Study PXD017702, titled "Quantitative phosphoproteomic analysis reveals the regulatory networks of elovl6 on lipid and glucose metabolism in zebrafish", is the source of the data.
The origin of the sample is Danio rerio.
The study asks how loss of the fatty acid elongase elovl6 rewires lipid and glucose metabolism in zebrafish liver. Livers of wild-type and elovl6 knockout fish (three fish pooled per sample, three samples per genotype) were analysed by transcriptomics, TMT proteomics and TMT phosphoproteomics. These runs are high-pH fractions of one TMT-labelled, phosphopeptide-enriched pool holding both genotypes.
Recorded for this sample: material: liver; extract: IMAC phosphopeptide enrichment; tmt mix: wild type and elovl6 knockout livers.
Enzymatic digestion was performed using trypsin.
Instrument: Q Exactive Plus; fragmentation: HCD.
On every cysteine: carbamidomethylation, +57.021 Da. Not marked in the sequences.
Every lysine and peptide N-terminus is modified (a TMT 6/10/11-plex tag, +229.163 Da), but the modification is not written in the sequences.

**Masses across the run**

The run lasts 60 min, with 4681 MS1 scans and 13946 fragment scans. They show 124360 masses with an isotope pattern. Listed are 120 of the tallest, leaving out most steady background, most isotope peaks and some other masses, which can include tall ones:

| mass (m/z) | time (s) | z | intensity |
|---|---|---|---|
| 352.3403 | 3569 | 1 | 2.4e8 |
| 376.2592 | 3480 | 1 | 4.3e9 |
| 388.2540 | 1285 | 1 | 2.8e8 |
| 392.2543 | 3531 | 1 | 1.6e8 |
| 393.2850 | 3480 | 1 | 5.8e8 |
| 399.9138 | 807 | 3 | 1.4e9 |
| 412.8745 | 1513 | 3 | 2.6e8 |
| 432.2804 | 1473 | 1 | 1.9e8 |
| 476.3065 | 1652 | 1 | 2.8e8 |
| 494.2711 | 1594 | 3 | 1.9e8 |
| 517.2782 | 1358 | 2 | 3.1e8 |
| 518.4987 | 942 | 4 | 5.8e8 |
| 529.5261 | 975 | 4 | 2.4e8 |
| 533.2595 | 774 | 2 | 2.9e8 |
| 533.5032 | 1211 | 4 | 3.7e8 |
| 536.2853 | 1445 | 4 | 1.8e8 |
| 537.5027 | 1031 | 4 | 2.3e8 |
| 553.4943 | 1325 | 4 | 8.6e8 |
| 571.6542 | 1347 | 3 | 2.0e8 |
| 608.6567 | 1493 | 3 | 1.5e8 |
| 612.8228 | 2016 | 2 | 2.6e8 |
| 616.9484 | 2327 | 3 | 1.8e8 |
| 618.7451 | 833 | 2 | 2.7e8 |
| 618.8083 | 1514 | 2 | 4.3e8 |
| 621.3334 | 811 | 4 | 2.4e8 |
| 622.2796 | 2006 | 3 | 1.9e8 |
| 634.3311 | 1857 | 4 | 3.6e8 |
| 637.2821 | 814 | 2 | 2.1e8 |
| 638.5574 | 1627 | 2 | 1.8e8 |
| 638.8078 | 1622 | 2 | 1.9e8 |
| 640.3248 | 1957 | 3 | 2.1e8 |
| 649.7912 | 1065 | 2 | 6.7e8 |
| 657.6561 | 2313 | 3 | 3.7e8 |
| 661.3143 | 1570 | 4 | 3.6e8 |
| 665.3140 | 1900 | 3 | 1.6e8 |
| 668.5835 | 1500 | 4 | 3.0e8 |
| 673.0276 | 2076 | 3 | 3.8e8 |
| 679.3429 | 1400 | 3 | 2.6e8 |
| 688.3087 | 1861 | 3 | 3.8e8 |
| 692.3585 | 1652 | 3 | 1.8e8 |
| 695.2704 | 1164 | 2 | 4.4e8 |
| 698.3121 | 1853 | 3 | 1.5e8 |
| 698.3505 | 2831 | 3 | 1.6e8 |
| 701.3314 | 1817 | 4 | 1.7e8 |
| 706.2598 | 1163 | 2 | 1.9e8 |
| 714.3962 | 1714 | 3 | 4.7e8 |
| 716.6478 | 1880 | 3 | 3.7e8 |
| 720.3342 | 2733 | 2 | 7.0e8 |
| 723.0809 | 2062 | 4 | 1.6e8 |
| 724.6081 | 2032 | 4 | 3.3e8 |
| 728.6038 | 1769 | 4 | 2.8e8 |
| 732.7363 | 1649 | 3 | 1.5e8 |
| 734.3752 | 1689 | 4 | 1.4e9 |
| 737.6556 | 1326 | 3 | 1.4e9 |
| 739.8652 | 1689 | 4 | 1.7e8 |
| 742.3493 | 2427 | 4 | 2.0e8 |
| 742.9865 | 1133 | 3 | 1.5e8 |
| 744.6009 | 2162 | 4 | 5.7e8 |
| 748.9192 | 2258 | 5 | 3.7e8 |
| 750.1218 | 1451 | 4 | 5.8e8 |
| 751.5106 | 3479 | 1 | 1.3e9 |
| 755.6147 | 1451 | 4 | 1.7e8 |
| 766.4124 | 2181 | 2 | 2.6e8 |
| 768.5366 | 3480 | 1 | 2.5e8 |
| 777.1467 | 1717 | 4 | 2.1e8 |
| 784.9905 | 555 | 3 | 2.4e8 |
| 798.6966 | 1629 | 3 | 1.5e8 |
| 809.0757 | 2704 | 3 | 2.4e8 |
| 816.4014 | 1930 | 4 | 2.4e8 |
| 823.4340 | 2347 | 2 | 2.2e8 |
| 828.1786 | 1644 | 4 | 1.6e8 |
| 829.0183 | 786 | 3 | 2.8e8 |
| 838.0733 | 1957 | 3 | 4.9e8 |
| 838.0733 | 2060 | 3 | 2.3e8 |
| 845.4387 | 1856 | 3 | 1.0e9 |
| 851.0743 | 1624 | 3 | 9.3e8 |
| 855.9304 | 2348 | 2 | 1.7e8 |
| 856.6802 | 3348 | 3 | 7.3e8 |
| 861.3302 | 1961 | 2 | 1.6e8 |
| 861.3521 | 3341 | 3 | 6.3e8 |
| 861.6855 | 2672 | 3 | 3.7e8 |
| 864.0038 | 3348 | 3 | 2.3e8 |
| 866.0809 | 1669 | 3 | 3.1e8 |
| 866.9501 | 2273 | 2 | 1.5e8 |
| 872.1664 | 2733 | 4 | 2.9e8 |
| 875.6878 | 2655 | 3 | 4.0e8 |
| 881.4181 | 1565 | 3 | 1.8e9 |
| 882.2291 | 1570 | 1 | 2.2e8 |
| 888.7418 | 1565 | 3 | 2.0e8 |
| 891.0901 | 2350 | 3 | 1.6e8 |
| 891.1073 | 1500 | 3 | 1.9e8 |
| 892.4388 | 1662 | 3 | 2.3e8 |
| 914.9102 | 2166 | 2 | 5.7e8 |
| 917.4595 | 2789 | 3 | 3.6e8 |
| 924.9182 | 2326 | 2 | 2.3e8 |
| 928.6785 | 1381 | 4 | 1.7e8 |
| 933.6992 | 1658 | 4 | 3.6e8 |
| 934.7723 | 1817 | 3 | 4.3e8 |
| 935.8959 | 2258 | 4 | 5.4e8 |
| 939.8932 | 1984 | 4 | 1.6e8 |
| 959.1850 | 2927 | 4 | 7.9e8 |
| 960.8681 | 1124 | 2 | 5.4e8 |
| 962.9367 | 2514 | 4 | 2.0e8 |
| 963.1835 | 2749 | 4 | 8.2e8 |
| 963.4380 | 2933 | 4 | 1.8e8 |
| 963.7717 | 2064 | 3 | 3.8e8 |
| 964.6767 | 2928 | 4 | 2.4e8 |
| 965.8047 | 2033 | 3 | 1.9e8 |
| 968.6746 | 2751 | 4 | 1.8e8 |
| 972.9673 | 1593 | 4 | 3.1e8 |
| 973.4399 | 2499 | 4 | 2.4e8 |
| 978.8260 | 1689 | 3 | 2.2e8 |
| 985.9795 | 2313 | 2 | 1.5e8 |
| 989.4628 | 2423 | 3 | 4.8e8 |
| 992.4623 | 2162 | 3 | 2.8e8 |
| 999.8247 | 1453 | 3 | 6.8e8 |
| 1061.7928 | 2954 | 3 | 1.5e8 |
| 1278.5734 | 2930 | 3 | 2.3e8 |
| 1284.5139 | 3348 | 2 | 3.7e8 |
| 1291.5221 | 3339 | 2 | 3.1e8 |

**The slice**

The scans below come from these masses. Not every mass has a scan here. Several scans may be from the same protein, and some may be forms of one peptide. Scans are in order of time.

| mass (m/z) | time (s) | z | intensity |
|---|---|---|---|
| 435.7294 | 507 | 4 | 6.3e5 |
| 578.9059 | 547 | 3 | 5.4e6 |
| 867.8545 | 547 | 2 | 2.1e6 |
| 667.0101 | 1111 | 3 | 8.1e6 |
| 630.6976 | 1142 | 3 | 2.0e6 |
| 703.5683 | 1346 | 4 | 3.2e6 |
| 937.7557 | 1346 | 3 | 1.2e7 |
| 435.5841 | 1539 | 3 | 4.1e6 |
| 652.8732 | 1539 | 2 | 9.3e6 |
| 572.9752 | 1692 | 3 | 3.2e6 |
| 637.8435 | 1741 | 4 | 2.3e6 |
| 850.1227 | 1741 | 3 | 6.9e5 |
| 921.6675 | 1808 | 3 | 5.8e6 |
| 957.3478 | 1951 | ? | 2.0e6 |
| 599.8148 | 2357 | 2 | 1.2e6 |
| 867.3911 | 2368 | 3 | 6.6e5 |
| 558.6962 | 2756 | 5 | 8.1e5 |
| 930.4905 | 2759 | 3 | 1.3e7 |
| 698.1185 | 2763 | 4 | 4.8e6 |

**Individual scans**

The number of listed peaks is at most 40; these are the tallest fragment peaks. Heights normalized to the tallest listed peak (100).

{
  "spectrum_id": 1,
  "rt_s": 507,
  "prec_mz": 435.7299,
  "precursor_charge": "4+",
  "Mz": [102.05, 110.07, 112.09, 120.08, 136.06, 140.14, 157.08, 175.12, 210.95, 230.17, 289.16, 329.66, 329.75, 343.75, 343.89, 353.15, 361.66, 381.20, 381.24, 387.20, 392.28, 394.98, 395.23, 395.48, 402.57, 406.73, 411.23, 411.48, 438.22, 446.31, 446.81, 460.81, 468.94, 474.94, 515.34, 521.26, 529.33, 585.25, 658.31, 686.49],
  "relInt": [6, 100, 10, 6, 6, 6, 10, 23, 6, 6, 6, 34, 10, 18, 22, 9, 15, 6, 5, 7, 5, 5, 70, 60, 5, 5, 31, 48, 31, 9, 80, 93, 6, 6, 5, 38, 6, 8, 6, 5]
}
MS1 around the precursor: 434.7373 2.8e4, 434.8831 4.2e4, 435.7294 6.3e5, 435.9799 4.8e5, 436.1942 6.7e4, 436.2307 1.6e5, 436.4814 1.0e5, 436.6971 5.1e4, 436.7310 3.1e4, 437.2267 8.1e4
Putative IDs:
1. KVPHHM(ox)GHS(ph)R - confident, 99%
Ion assignments: 110.07 immonium H, 112.09 immonium R-NH3, 175.12 y1, 230.17 tag ion, 343.75 b2^2, 361.66 y6-H3PO4^2, 381.20 y3-H3PO4, 392.28 b3^2, 411.23 precursor-H3PO4^4, 411.48 precursor-H3PO4^4 M+1, 438.22 y4-H3PO4, 460.81 b4^2, 529.33 b5^2, 585.25 y5-H3PO4, 686.49 b2

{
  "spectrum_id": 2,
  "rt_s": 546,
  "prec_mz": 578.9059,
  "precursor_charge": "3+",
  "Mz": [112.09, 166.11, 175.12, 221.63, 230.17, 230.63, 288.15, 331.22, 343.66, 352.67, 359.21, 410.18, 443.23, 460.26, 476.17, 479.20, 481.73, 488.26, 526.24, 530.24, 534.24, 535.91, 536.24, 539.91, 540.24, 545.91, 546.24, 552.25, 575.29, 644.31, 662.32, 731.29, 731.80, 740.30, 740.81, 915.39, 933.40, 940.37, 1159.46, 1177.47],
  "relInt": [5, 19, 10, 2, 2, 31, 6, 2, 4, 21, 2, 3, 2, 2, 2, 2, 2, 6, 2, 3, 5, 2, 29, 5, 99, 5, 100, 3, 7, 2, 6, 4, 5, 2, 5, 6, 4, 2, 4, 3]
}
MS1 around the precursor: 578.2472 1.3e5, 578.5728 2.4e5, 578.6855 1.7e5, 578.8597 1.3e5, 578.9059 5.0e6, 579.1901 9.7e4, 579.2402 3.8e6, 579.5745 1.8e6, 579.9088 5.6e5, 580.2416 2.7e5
Putative IDs:
1. EESSSS(ph)DEDERR - possible, 60%
2. EESSS(ph)SDEDERR - unlikely, 35%
The doubt is over which residue is modified.
Ion assignments, assuming the first: 112.09 immonium R-NH3, 166.11 y2^2, 175.12 y1, 221.63 y3-H2O^2, 230.17 tag ion, 230.63 y3^2, 288.15 y4^2, 331.22 y2, 343.66 y5-H2O^2, 352.67 y5^2, 359.21 b1, 410.18 y6^2, 443.23 y3-NH3, 460.26 y3, 488.26 b2, 546.24 precursor-H3PO4^3, 575.29 b3, 644.31 b4-H2O, 662.32 b4, 731.80 b11-H3PO4^2, 933.40 b7-H3PO4, 1177.47 b9-H3PO4

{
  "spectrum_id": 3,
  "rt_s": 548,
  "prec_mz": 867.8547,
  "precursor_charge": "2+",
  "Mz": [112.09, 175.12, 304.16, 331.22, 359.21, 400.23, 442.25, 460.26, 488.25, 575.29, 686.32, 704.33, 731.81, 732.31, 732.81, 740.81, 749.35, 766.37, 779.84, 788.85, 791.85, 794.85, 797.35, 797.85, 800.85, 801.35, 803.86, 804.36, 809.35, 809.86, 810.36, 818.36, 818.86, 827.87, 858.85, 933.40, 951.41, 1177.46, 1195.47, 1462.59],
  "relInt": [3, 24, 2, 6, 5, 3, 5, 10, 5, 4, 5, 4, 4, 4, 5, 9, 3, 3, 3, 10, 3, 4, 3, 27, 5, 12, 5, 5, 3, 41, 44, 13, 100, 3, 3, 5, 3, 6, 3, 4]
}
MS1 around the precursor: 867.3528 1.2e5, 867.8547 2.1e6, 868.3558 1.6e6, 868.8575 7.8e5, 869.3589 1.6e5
Putative IDs:
1. EESSSS(ph)DEDERR - probable, 90%
Ion assignments: 112.09 immonium R-NH3, 175.12 y1, 331.22 y2, 359.21 b1, 442.25 y3-H2O, 460.26 y3, 488.25 b2, 575.29 b3, 686.32 y5-H2O, 704.33 y5, 731.81 b11-H3PO4^2, 732.31 b11-H3PO4^2 M+1, 732.81 b11-H3PO4^2 M+2, 749.35 b5, 801.35 y6-H2O, 818.36 b6-H3PO4, 818.86 precursor-H3PO4^2, 858.85 precursor-H2O^2, 933.40 b7-H3PO4, 1177.46 b9-H3PO4, 1462.59 b11-H3PO4

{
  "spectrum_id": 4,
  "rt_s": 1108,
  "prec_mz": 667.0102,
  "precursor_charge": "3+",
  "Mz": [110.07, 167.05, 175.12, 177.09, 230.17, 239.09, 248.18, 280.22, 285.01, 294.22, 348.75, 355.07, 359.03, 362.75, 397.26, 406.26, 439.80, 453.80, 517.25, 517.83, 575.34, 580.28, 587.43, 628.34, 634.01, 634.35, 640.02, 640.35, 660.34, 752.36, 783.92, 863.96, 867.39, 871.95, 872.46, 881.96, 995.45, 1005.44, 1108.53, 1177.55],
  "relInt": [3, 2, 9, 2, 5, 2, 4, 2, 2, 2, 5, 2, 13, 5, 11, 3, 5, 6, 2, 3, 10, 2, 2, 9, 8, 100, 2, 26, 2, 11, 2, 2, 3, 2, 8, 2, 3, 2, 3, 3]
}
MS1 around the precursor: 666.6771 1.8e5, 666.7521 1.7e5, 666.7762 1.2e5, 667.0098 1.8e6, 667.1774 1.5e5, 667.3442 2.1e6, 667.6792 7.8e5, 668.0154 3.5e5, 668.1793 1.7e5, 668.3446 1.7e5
Putative IDs:
1. KHS(ph)IQDGGYGTAAR - confident, 99%
Ion assignments: 110.07 immonium H, 175.12 y1, 230.17 tag ion, 294.22 b1^2, 362.75 b2^2, 397.26 b3-H3PO4^2, 453.80 b4-H3PO4^2, 517.83 b5-H3PO4^2, 575.34 b6-H3PO4^2, 587.43 b1, 634.35 precursor-H3PO4^3, 752.36 y8, 863.96 b13-H3PO4^2, 867.39 y9, 995.45 y10, 1108.53 y11, 1177.55 y12-H3PO4

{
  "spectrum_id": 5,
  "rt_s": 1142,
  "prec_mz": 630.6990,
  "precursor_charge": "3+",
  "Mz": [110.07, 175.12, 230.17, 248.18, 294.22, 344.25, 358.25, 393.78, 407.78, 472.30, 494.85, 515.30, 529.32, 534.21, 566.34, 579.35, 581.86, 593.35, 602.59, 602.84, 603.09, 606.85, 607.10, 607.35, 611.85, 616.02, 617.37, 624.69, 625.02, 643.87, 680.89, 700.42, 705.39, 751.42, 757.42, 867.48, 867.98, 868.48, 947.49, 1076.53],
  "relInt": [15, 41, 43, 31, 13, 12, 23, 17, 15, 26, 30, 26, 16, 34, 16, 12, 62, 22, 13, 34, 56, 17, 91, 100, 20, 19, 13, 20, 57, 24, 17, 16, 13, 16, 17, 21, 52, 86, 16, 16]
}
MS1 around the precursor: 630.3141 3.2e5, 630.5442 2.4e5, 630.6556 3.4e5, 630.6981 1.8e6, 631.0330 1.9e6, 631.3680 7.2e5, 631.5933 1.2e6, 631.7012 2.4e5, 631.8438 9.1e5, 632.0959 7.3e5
Putative IDs:
1. KQVENQTLTSQR - confident, 99%
Ion assignments: 175.12 y1, 230.17 tag ion, 294.22 b1^2, 358.25 b2^2, 407.78 b3^2, 472.30 b4^2, 529.32 b5^2, 593.35 b6^2, 624.69 precursor-H2O^3, 625.02 precursor-NH3^3, 643.87 b7^2, 700.42 b8^2, 705.39 y6, 947.49 y8, 1076.53 y9

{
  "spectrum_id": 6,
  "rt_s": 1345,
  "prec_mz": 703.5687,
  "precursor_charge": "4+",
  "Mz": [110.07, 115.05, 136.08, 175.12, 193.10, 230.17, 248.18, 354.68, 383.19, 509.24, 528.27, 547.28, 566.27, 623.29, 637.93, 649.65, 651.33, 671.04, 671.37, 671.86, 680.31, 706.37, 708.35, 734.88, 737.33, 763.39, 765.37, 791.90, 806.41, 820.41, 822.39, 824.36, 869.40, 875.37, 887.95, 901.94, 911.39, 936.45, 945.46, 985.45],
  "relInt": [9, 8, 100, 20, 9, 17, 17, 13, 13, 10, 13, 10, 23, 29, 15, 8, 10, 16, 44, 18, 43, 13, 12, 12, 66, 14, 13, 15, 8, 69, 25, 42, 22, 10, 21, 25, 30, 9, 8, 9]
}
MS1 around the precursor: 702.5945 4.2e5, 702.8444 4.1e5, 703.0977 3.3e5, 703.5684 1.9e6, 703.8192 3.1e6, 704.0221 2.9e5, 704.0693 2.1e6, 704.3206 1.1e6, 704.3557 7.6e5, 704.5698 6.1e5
Putative IDs:
1. SYGGGGGGYKS(ph)GGGGYSSGGGGGYNR - confident, 99%
Ion assignments: 115.05 internal GG, 136.08 immonium Y, 175.12 y1, 230.17 tag ion, 509.24 y4, 566.27 y5, 623.29 y6, 651.33 b5, 671.86 b10^2, 680.31 y7, 706.37 b11-H3PO4^2, 708.35 b6, 734.88 b12-H3PO4^2, 737.33 y8, 763.39 b13-H3PO4^2, 765.37 b7, 791.90 b14-H3PO4^2, 820.41 b15-H3PO4^2, 822.39 b8, 824.36 y9, 869.40 b15^2, 901.94 b16-H3PO4^2, 911.39 y10, 945.46 b17-H3PO4^2, 985.45 b9

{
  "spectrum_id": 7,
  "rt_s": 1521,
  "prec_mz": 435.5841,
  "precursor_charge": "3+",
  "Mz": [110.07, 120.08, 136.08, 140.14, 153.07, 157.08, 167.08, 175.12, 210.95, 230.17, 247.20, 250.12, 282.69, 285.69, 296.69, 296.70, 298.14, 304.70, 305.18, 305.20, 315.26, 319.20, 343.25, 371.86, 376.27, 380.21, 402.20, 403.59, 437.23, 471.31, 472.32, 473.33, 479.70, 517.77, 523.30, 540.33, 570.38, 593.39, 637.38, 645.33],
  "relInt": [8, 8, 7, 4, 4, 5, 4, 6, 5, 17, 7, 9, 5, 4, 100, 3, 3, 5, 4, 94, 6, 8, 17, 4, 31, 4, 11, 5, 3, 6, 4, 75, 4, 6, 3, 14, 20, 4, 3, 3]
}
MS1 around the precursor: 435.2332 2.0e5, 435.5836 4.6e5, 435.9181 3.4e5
Putative IDs:
1. IQS(ph)PPPK - probable, 90%
Ion assignments: 230.17 tag ion, 285.69 y3^2, 315.26 a1, 343.25 b1, 376.27 y1, 471.31 b2, 473.33 y2, 540.33 b3-H3PO4, 570.38 y3, 637.38 b4-H3PO4

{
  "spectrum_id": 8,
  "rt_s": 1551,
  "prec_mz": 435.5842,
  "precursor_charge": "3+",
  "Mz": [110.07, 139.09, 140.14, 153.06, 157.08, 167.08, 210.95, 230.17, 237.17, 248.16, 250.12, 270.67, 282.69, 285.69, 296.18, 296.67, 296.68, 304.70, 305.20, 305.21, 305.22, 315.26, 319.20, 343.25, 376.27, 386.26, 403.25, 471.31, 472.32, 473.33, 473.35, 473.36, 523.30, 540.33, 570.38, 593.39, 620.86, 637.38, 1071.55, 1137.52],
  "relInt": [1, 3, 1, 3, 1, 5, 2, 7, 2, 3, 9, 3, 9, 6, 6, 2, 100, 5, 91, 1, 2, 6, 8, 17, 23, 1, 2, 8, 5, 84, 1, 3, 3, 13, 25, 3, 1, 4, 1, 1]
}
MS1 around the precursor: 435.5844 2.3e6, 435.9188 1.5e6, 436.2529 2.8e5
Same precursor as scan 7. Recurring here: that scan's b1, b2, y1, y2, y3 and y3^2.
Putative IDs:
1. IQS(ph)PPPK - probable, 95%
Ion assignments: 230.17 tag ion, 237.17 y2^2, 285.69 y3^2, 315.26 a1, 343.25 b1, 376.27 y1, 471.31 b2, 473.33 y2, 540.33 b3-H3PO4, 570.38 y3, 637.38 b4-H3PO4

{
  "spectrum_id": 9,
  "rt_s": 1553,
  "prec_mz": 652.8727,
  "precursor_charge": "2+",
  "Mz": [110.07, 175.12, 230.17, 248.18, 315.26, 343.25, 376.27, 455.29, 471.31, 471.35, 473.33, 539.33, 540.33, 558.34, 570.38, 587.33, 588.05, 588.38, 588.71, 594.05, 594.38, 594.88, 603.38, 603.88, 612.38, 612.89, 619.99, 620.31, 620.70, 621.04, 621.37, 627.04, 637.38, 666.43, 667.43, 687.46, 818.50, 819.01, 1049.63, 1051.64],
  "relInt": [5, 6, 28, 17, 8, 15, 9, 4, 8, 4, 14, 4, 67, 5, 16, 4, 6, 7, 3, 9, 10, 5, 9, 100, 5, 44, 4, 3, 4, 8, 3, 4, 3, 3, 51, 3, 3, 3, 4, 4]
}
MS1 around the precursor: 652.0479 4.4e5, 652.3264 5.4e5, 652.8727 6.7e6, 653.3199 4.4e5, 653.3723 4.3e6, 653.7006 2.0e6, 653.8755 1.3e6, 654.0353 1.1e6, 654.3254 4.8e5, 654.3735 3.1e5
The same neutral mass as scan 8, at another charge and at about the same time. Recurring here: that scan's b1, b2, y1, y2 and y3.
Putative IDs:
1. IQS(ph)PPPK - probable, 95%
Ion assignments: 230.17 tag ion, 315.26 a1, 343.25 b1, 376.27 y1, 471.31 b2, 473.33 y2, 540.33 b3-H3PO4, 570.38 y3, 603.88 precursor-H3PO4^2, 637.38 b4-H3PO4, 667.43 y4

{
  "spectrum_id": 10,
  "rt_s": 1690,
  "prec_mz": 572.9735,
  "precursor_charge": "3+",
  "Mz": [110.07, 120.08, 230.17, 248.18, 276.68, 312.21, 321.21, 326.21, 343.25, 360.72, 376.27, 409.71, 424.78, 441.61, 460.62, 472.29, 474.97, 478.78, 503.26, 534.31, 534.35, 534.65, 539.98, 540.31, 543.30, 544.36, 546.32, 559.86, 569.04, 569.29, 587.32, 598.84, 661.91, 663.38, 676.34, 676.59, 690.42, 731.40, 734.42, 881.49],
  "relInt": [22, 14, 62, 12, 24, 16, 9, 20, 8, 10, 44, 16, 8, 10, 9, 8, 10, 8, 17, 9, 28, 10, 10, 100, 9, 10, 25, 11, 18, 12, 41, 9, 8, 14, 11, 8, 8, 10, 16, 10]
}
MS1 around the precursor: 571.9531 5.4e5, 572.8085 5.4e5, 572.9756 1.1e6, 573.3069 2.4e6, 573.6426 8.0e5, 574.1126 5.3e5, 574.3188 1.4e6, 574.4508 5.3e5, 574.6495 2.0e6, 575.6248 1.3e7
Putative IDs:
1. RPS(ph)VSFAEGTK - confident, 98%
Ion assignments: 120.08 immonium F, 230.17 tag ion, 276.68 b3-H3PO4^2, 326.21 b4-H3PO4^2, 376.27 y1, 409.71 b5-H2O^2, 478.78 b7-H3PO4^2, 534.35 y3, 540.31 precursor-H3PO4^3, 543.30 b8-H3PO4^2, 663.38 y4, 734.42 y5, 881.49 y6

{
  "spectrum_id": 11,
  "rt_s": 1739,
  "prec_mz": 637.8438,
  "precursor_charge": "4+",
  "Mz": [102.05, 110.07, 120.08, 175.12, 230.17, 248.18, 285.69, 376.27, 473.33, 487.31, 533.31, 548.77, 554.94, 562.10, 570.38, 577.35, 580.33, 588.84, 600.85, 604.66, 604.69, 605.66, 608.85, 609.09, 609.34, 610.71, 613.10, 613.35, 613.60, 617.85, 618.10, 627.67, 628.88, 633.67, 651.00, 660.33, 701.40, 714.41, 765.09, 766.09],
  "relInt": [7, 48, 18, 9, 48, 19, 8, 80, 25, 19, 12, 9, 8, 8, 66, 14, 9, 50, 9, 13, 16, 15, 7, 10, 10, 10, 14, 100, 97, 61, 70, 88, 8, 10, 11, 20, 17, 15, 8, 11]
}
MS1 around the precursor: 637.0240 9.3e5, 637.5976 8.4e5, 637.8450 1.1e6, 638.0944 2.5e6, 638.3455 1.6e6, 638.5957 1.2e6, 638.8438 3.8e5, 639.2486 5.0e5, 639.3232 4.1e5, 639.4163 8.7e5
Putative IDs:
1. TTTPAPVFRPTPCRS(ph)PPK - probable, 85%
2. TTTPAPVFRPT(ph)PCRSPPK - unlikely, 5%
The doubt is over which residue is modified.
Ion assignments, assuming the first: 120.08 immonium F, 230.17 tag ion, 285.69 y3^2, 376.27 y1, 473.33 y2, 533.31 b3, 570.38 y3, 600.85 b9^2, 604.66 b14^3, 613.35 precursor-H3PO4^4, 613.60 precursor-H3PO4^4 M+1, 660.33 b15^3, 701.40 b5

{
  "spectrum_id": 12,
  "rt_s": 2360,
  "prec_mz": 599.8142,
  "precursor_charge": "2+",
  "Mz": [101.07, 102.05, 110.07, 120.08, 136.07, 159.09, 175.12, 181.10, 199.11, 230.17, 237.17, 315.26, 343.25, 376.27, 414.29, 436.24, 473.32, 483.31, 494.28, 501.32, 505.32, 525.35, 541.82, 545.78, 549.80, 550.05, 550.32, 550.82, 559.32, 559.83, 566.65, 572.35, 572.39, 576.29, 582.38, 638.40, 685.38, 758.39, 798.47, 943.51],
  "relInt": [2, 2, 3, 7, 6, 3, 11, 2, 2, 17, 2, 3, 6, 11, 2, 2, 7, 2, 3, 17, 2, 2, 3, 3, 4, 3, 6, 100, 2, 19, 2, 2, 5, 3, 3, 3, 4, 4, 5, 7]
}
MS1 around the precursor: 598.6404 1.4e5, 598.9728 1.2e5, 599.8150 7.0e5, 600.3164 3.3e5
Putative IDs:
1. ILS(ph)CLQR - probable, 85%
2. another sequence or form - unlikely, 15%
Ion assignments: 101.07 immonium Q, 175.12 y1, 230.17 tag ion, 315.26 a1, 343.25 b1, 525.35 b3-H3PO4, 550.82 precursor-H3PO4^2, 576.29 y4, 685.38 b4-H3PO4, 758.39 y6-H3PO4, 798.47 b5-H3PO4

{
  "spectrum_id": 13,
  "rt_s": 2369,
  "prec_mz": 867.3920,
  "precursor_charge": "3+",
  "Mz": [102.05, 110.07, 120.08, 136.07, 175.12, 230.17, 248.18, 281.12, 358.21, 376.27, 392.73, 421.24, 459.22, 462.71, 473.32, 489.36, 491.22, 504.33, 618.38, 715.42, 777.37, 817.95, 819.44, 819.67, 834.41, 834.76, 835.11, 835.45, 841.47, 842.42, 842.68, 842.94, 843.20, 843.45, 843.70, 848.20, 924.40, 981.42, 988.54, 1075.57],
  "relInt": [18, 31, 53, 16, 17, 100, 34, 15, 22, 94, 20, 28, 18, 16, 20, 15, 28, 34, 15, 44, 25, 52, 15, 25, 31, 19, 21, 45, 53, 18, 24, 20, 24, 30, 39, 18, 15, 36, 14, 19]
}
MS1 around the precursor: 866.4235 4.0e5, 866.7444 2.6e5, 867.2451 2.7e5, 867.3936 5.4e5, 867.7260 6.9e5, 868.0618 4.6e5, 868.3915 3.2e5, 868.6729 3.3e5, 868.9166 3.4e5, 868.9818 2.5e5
Putative IDs:
1. MNTSGGM(ox)GLSDMSFGS(ph)PNQK - probable, 90%
2. M(ox)NTSGGMGLSDMSFGS(ph)PNQK - unlikely, 5%
The doubt is over which residue is modified.
Ion assignments, assuming the first: 120.08 immonium F, 230.17 tag ion, 358.21 y4^2, 376.27 y1, 392.73 y5-H3PO4^2, 421.24 y6-H3PO4^2, 504.33 y2, 715.42 y4, 777.37 b6, 841.47 y6-H3PO4, 924.40 b7, 981.42 b8, 988.54 y7-H3PO4, 1075.57 y8-H3PO4

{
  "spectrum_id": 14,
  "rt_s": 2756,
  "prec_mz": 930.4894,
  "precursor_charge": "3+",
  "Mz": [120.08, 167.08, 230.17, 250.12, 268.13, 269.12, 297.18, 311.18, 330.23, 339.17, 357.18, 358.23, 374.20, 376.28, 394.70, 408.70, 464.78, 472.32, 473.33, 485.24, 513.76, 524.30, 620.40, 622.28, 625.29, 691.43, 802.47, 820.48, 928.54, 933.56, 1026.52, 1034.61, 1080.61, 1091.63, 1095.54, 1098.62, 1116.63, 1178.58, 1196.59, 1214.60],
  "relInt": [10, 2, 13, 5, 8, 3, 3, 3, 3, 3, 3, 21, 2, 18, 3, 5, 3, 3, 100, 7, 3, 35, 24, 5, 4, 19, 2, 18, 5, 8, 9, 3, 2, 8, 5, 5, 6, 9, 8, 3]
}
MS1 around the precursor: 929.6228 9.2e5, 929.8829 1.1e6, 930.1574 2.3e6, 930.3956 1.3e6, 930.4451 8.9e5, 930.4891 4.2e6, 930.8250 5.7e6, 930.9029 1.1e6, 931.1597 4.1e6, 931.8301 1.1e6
Putative IDs:
1. QPS(ph)PPPLSTPSTAQGTLEAFPK - confident, 99%
Ion assignments: 120.08 immonium F, 230.17 tag ion, 330.23 a1, 357.18 internal PSTA, 358.23 b1, 376.28 y1, 473.33 y2, 485.24 internal PSTAQ, 524.30 b3-H3PO4, 620.40 y3, 622.28 b3, 691.43 y4, 802.47 y5-H2O, 820.48 y5, 928.54 b7-H3PO4, 933.56 y6, 1026.52 b7, 1034.61 y7, 1091.63 y8, 1095.54 b8-H2O, 1116.63 b9-H3PO4, 1196.59 b9-H2O, 1214.60 b9

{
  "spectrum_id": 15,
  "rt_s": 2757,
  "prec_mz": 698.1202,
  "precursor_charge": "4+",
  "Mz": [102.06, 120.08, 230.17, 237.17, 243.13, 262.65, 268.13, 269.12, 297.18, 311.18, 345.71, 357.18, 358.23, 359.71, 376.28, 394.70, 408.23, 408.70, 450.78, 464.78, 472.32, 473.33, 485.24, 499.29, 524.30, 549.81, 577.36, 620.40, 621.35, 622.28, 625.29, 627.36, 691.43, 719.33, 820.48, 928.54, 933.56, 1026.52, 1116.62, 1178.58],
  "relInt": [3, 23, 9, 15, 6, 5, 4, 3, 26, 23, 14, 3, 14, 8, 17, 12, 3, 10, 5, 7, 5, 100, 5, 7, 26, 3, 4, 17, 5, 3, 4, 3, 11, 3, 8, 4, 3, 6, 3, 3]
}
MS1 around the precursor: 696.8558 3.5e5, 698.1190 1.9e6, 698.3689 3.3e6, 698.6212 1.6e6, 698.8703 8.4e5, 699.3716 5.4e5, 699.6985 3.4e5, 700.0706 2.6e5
Same neutral mass as scan 14, at another charge and at about the same time. Recurring here: that scan's b3, b7, y1, y2, y3, y4, y5 and y6.
Putative IDs:
1. QPS(ph)PPPLSTPSTAQGTLEAFPK - confident, 99%
Ion assignments: 102.06 immonium E, 120.08 immonium F, 230.17 tag ion, 237.17 y2^2, 243.13 internal LE, 357.18 internal PSTA, 358.23 b1, 376.28 y1, 473.33 y2, 485.24 internal PSTAQ, 524.30 b3-H3PO4, 620.40 y3, 621.35 b4-H3PO4, 622.28 b3, 691.43 y4, 719.33 b4, 820.48 y5, 928.54 b7-H3PO4, 933.56 y6, 1026.52 b7, 1116.62 b9-H3PO4

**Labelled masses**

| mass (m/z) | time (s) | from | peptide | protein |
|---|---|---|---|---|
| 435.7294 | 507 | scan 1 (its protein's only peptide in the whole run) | KVPHHM(ox)GHS(ph)R | secisbp2l (rests on one peptide) |
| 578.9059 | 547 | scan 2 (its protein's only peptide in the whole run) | EESSSS(ph)DEDERR (site uncertain) | kcmf1 (rests on one peptide) |
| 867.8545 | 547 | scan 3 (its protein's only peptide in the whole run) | EESSSS(ph)DEDERR | kcmf1 (rests on one peptide) |
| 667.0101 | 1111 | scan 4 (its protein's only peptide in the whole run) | KHS(ph)IQDGGYGTAAR | zbtb16b (rests on one peptide) |
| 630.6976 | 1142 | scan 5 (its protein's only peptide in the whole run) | KQVENQTLTSQR | akap1b (rests on one peptide) |
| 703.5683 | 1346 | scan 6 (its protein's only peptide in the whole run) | SYGGGGGGYKS(ph)GGGGYSSGGGGGYNR | cirbpa (rests on one peptide) |
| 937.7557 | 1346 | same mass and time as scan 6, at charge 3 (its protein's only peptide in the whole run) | SYGGGGGGYKS(ph)GGGGYSSGGGGGYNR | cirbpa (rests on one peptide) |
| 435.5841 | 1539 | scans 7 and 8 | IQS(ph)PPPK | sfpq |
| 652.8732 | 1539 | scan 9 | IQS(ph)PPPK | sfpq |
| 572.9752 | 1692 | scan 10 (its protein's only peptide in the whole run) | RPS(ph)VSFAEGTK | scarf1 (rests on one peptide) |
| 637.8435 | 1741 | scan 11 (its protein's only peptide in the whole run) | TTTPAPVFRPTPCRS(ph)PPK (site uncertain) | kdm2bb (rests on one peptide) |
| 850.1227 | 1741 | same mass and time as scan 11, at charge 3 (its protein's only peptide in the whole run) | TTTPAPVFRPTPCRS(ph)PPK (site uncertain) | kdm2bb (rests on one peptide) |
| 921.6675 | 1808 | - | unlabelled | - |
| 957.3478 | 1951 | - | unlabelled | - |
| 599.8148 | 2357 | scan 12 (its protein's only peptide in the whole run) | ILS(ph)CLQR | ndufa5 (rests on one peptide) |
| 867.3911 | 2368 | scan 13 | MNTSGGM(ox)GLSDMSFGS(ph)PNQK (site uncertain) | sfpq |
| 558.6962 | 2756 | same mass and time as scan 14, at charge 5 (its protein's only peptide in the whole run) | QPS(ph)PPPLSTPSTAQGTLEAFPK | ubap2a (rests on one peptide) |
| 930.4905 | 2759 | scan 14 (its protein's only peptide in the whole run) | QPS(ph)PPPLSTPSTAQGTLEAFPK | ubap2a (rests on one peptide) |
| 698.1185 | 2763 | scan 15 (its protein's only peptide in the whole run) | QPS(ph)PPPLSTPSTAQGTLEAFPK | ubap2a (rests on one peptide) |

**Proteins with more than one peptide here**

- Scans 7, 8, 9 and 13: 2 peptides of Splicing factor, proline- and glutamine-rich (sfpq, A0A8M1PEX4). These scans cover residues 134-140 and 553-572 of its 638 residues.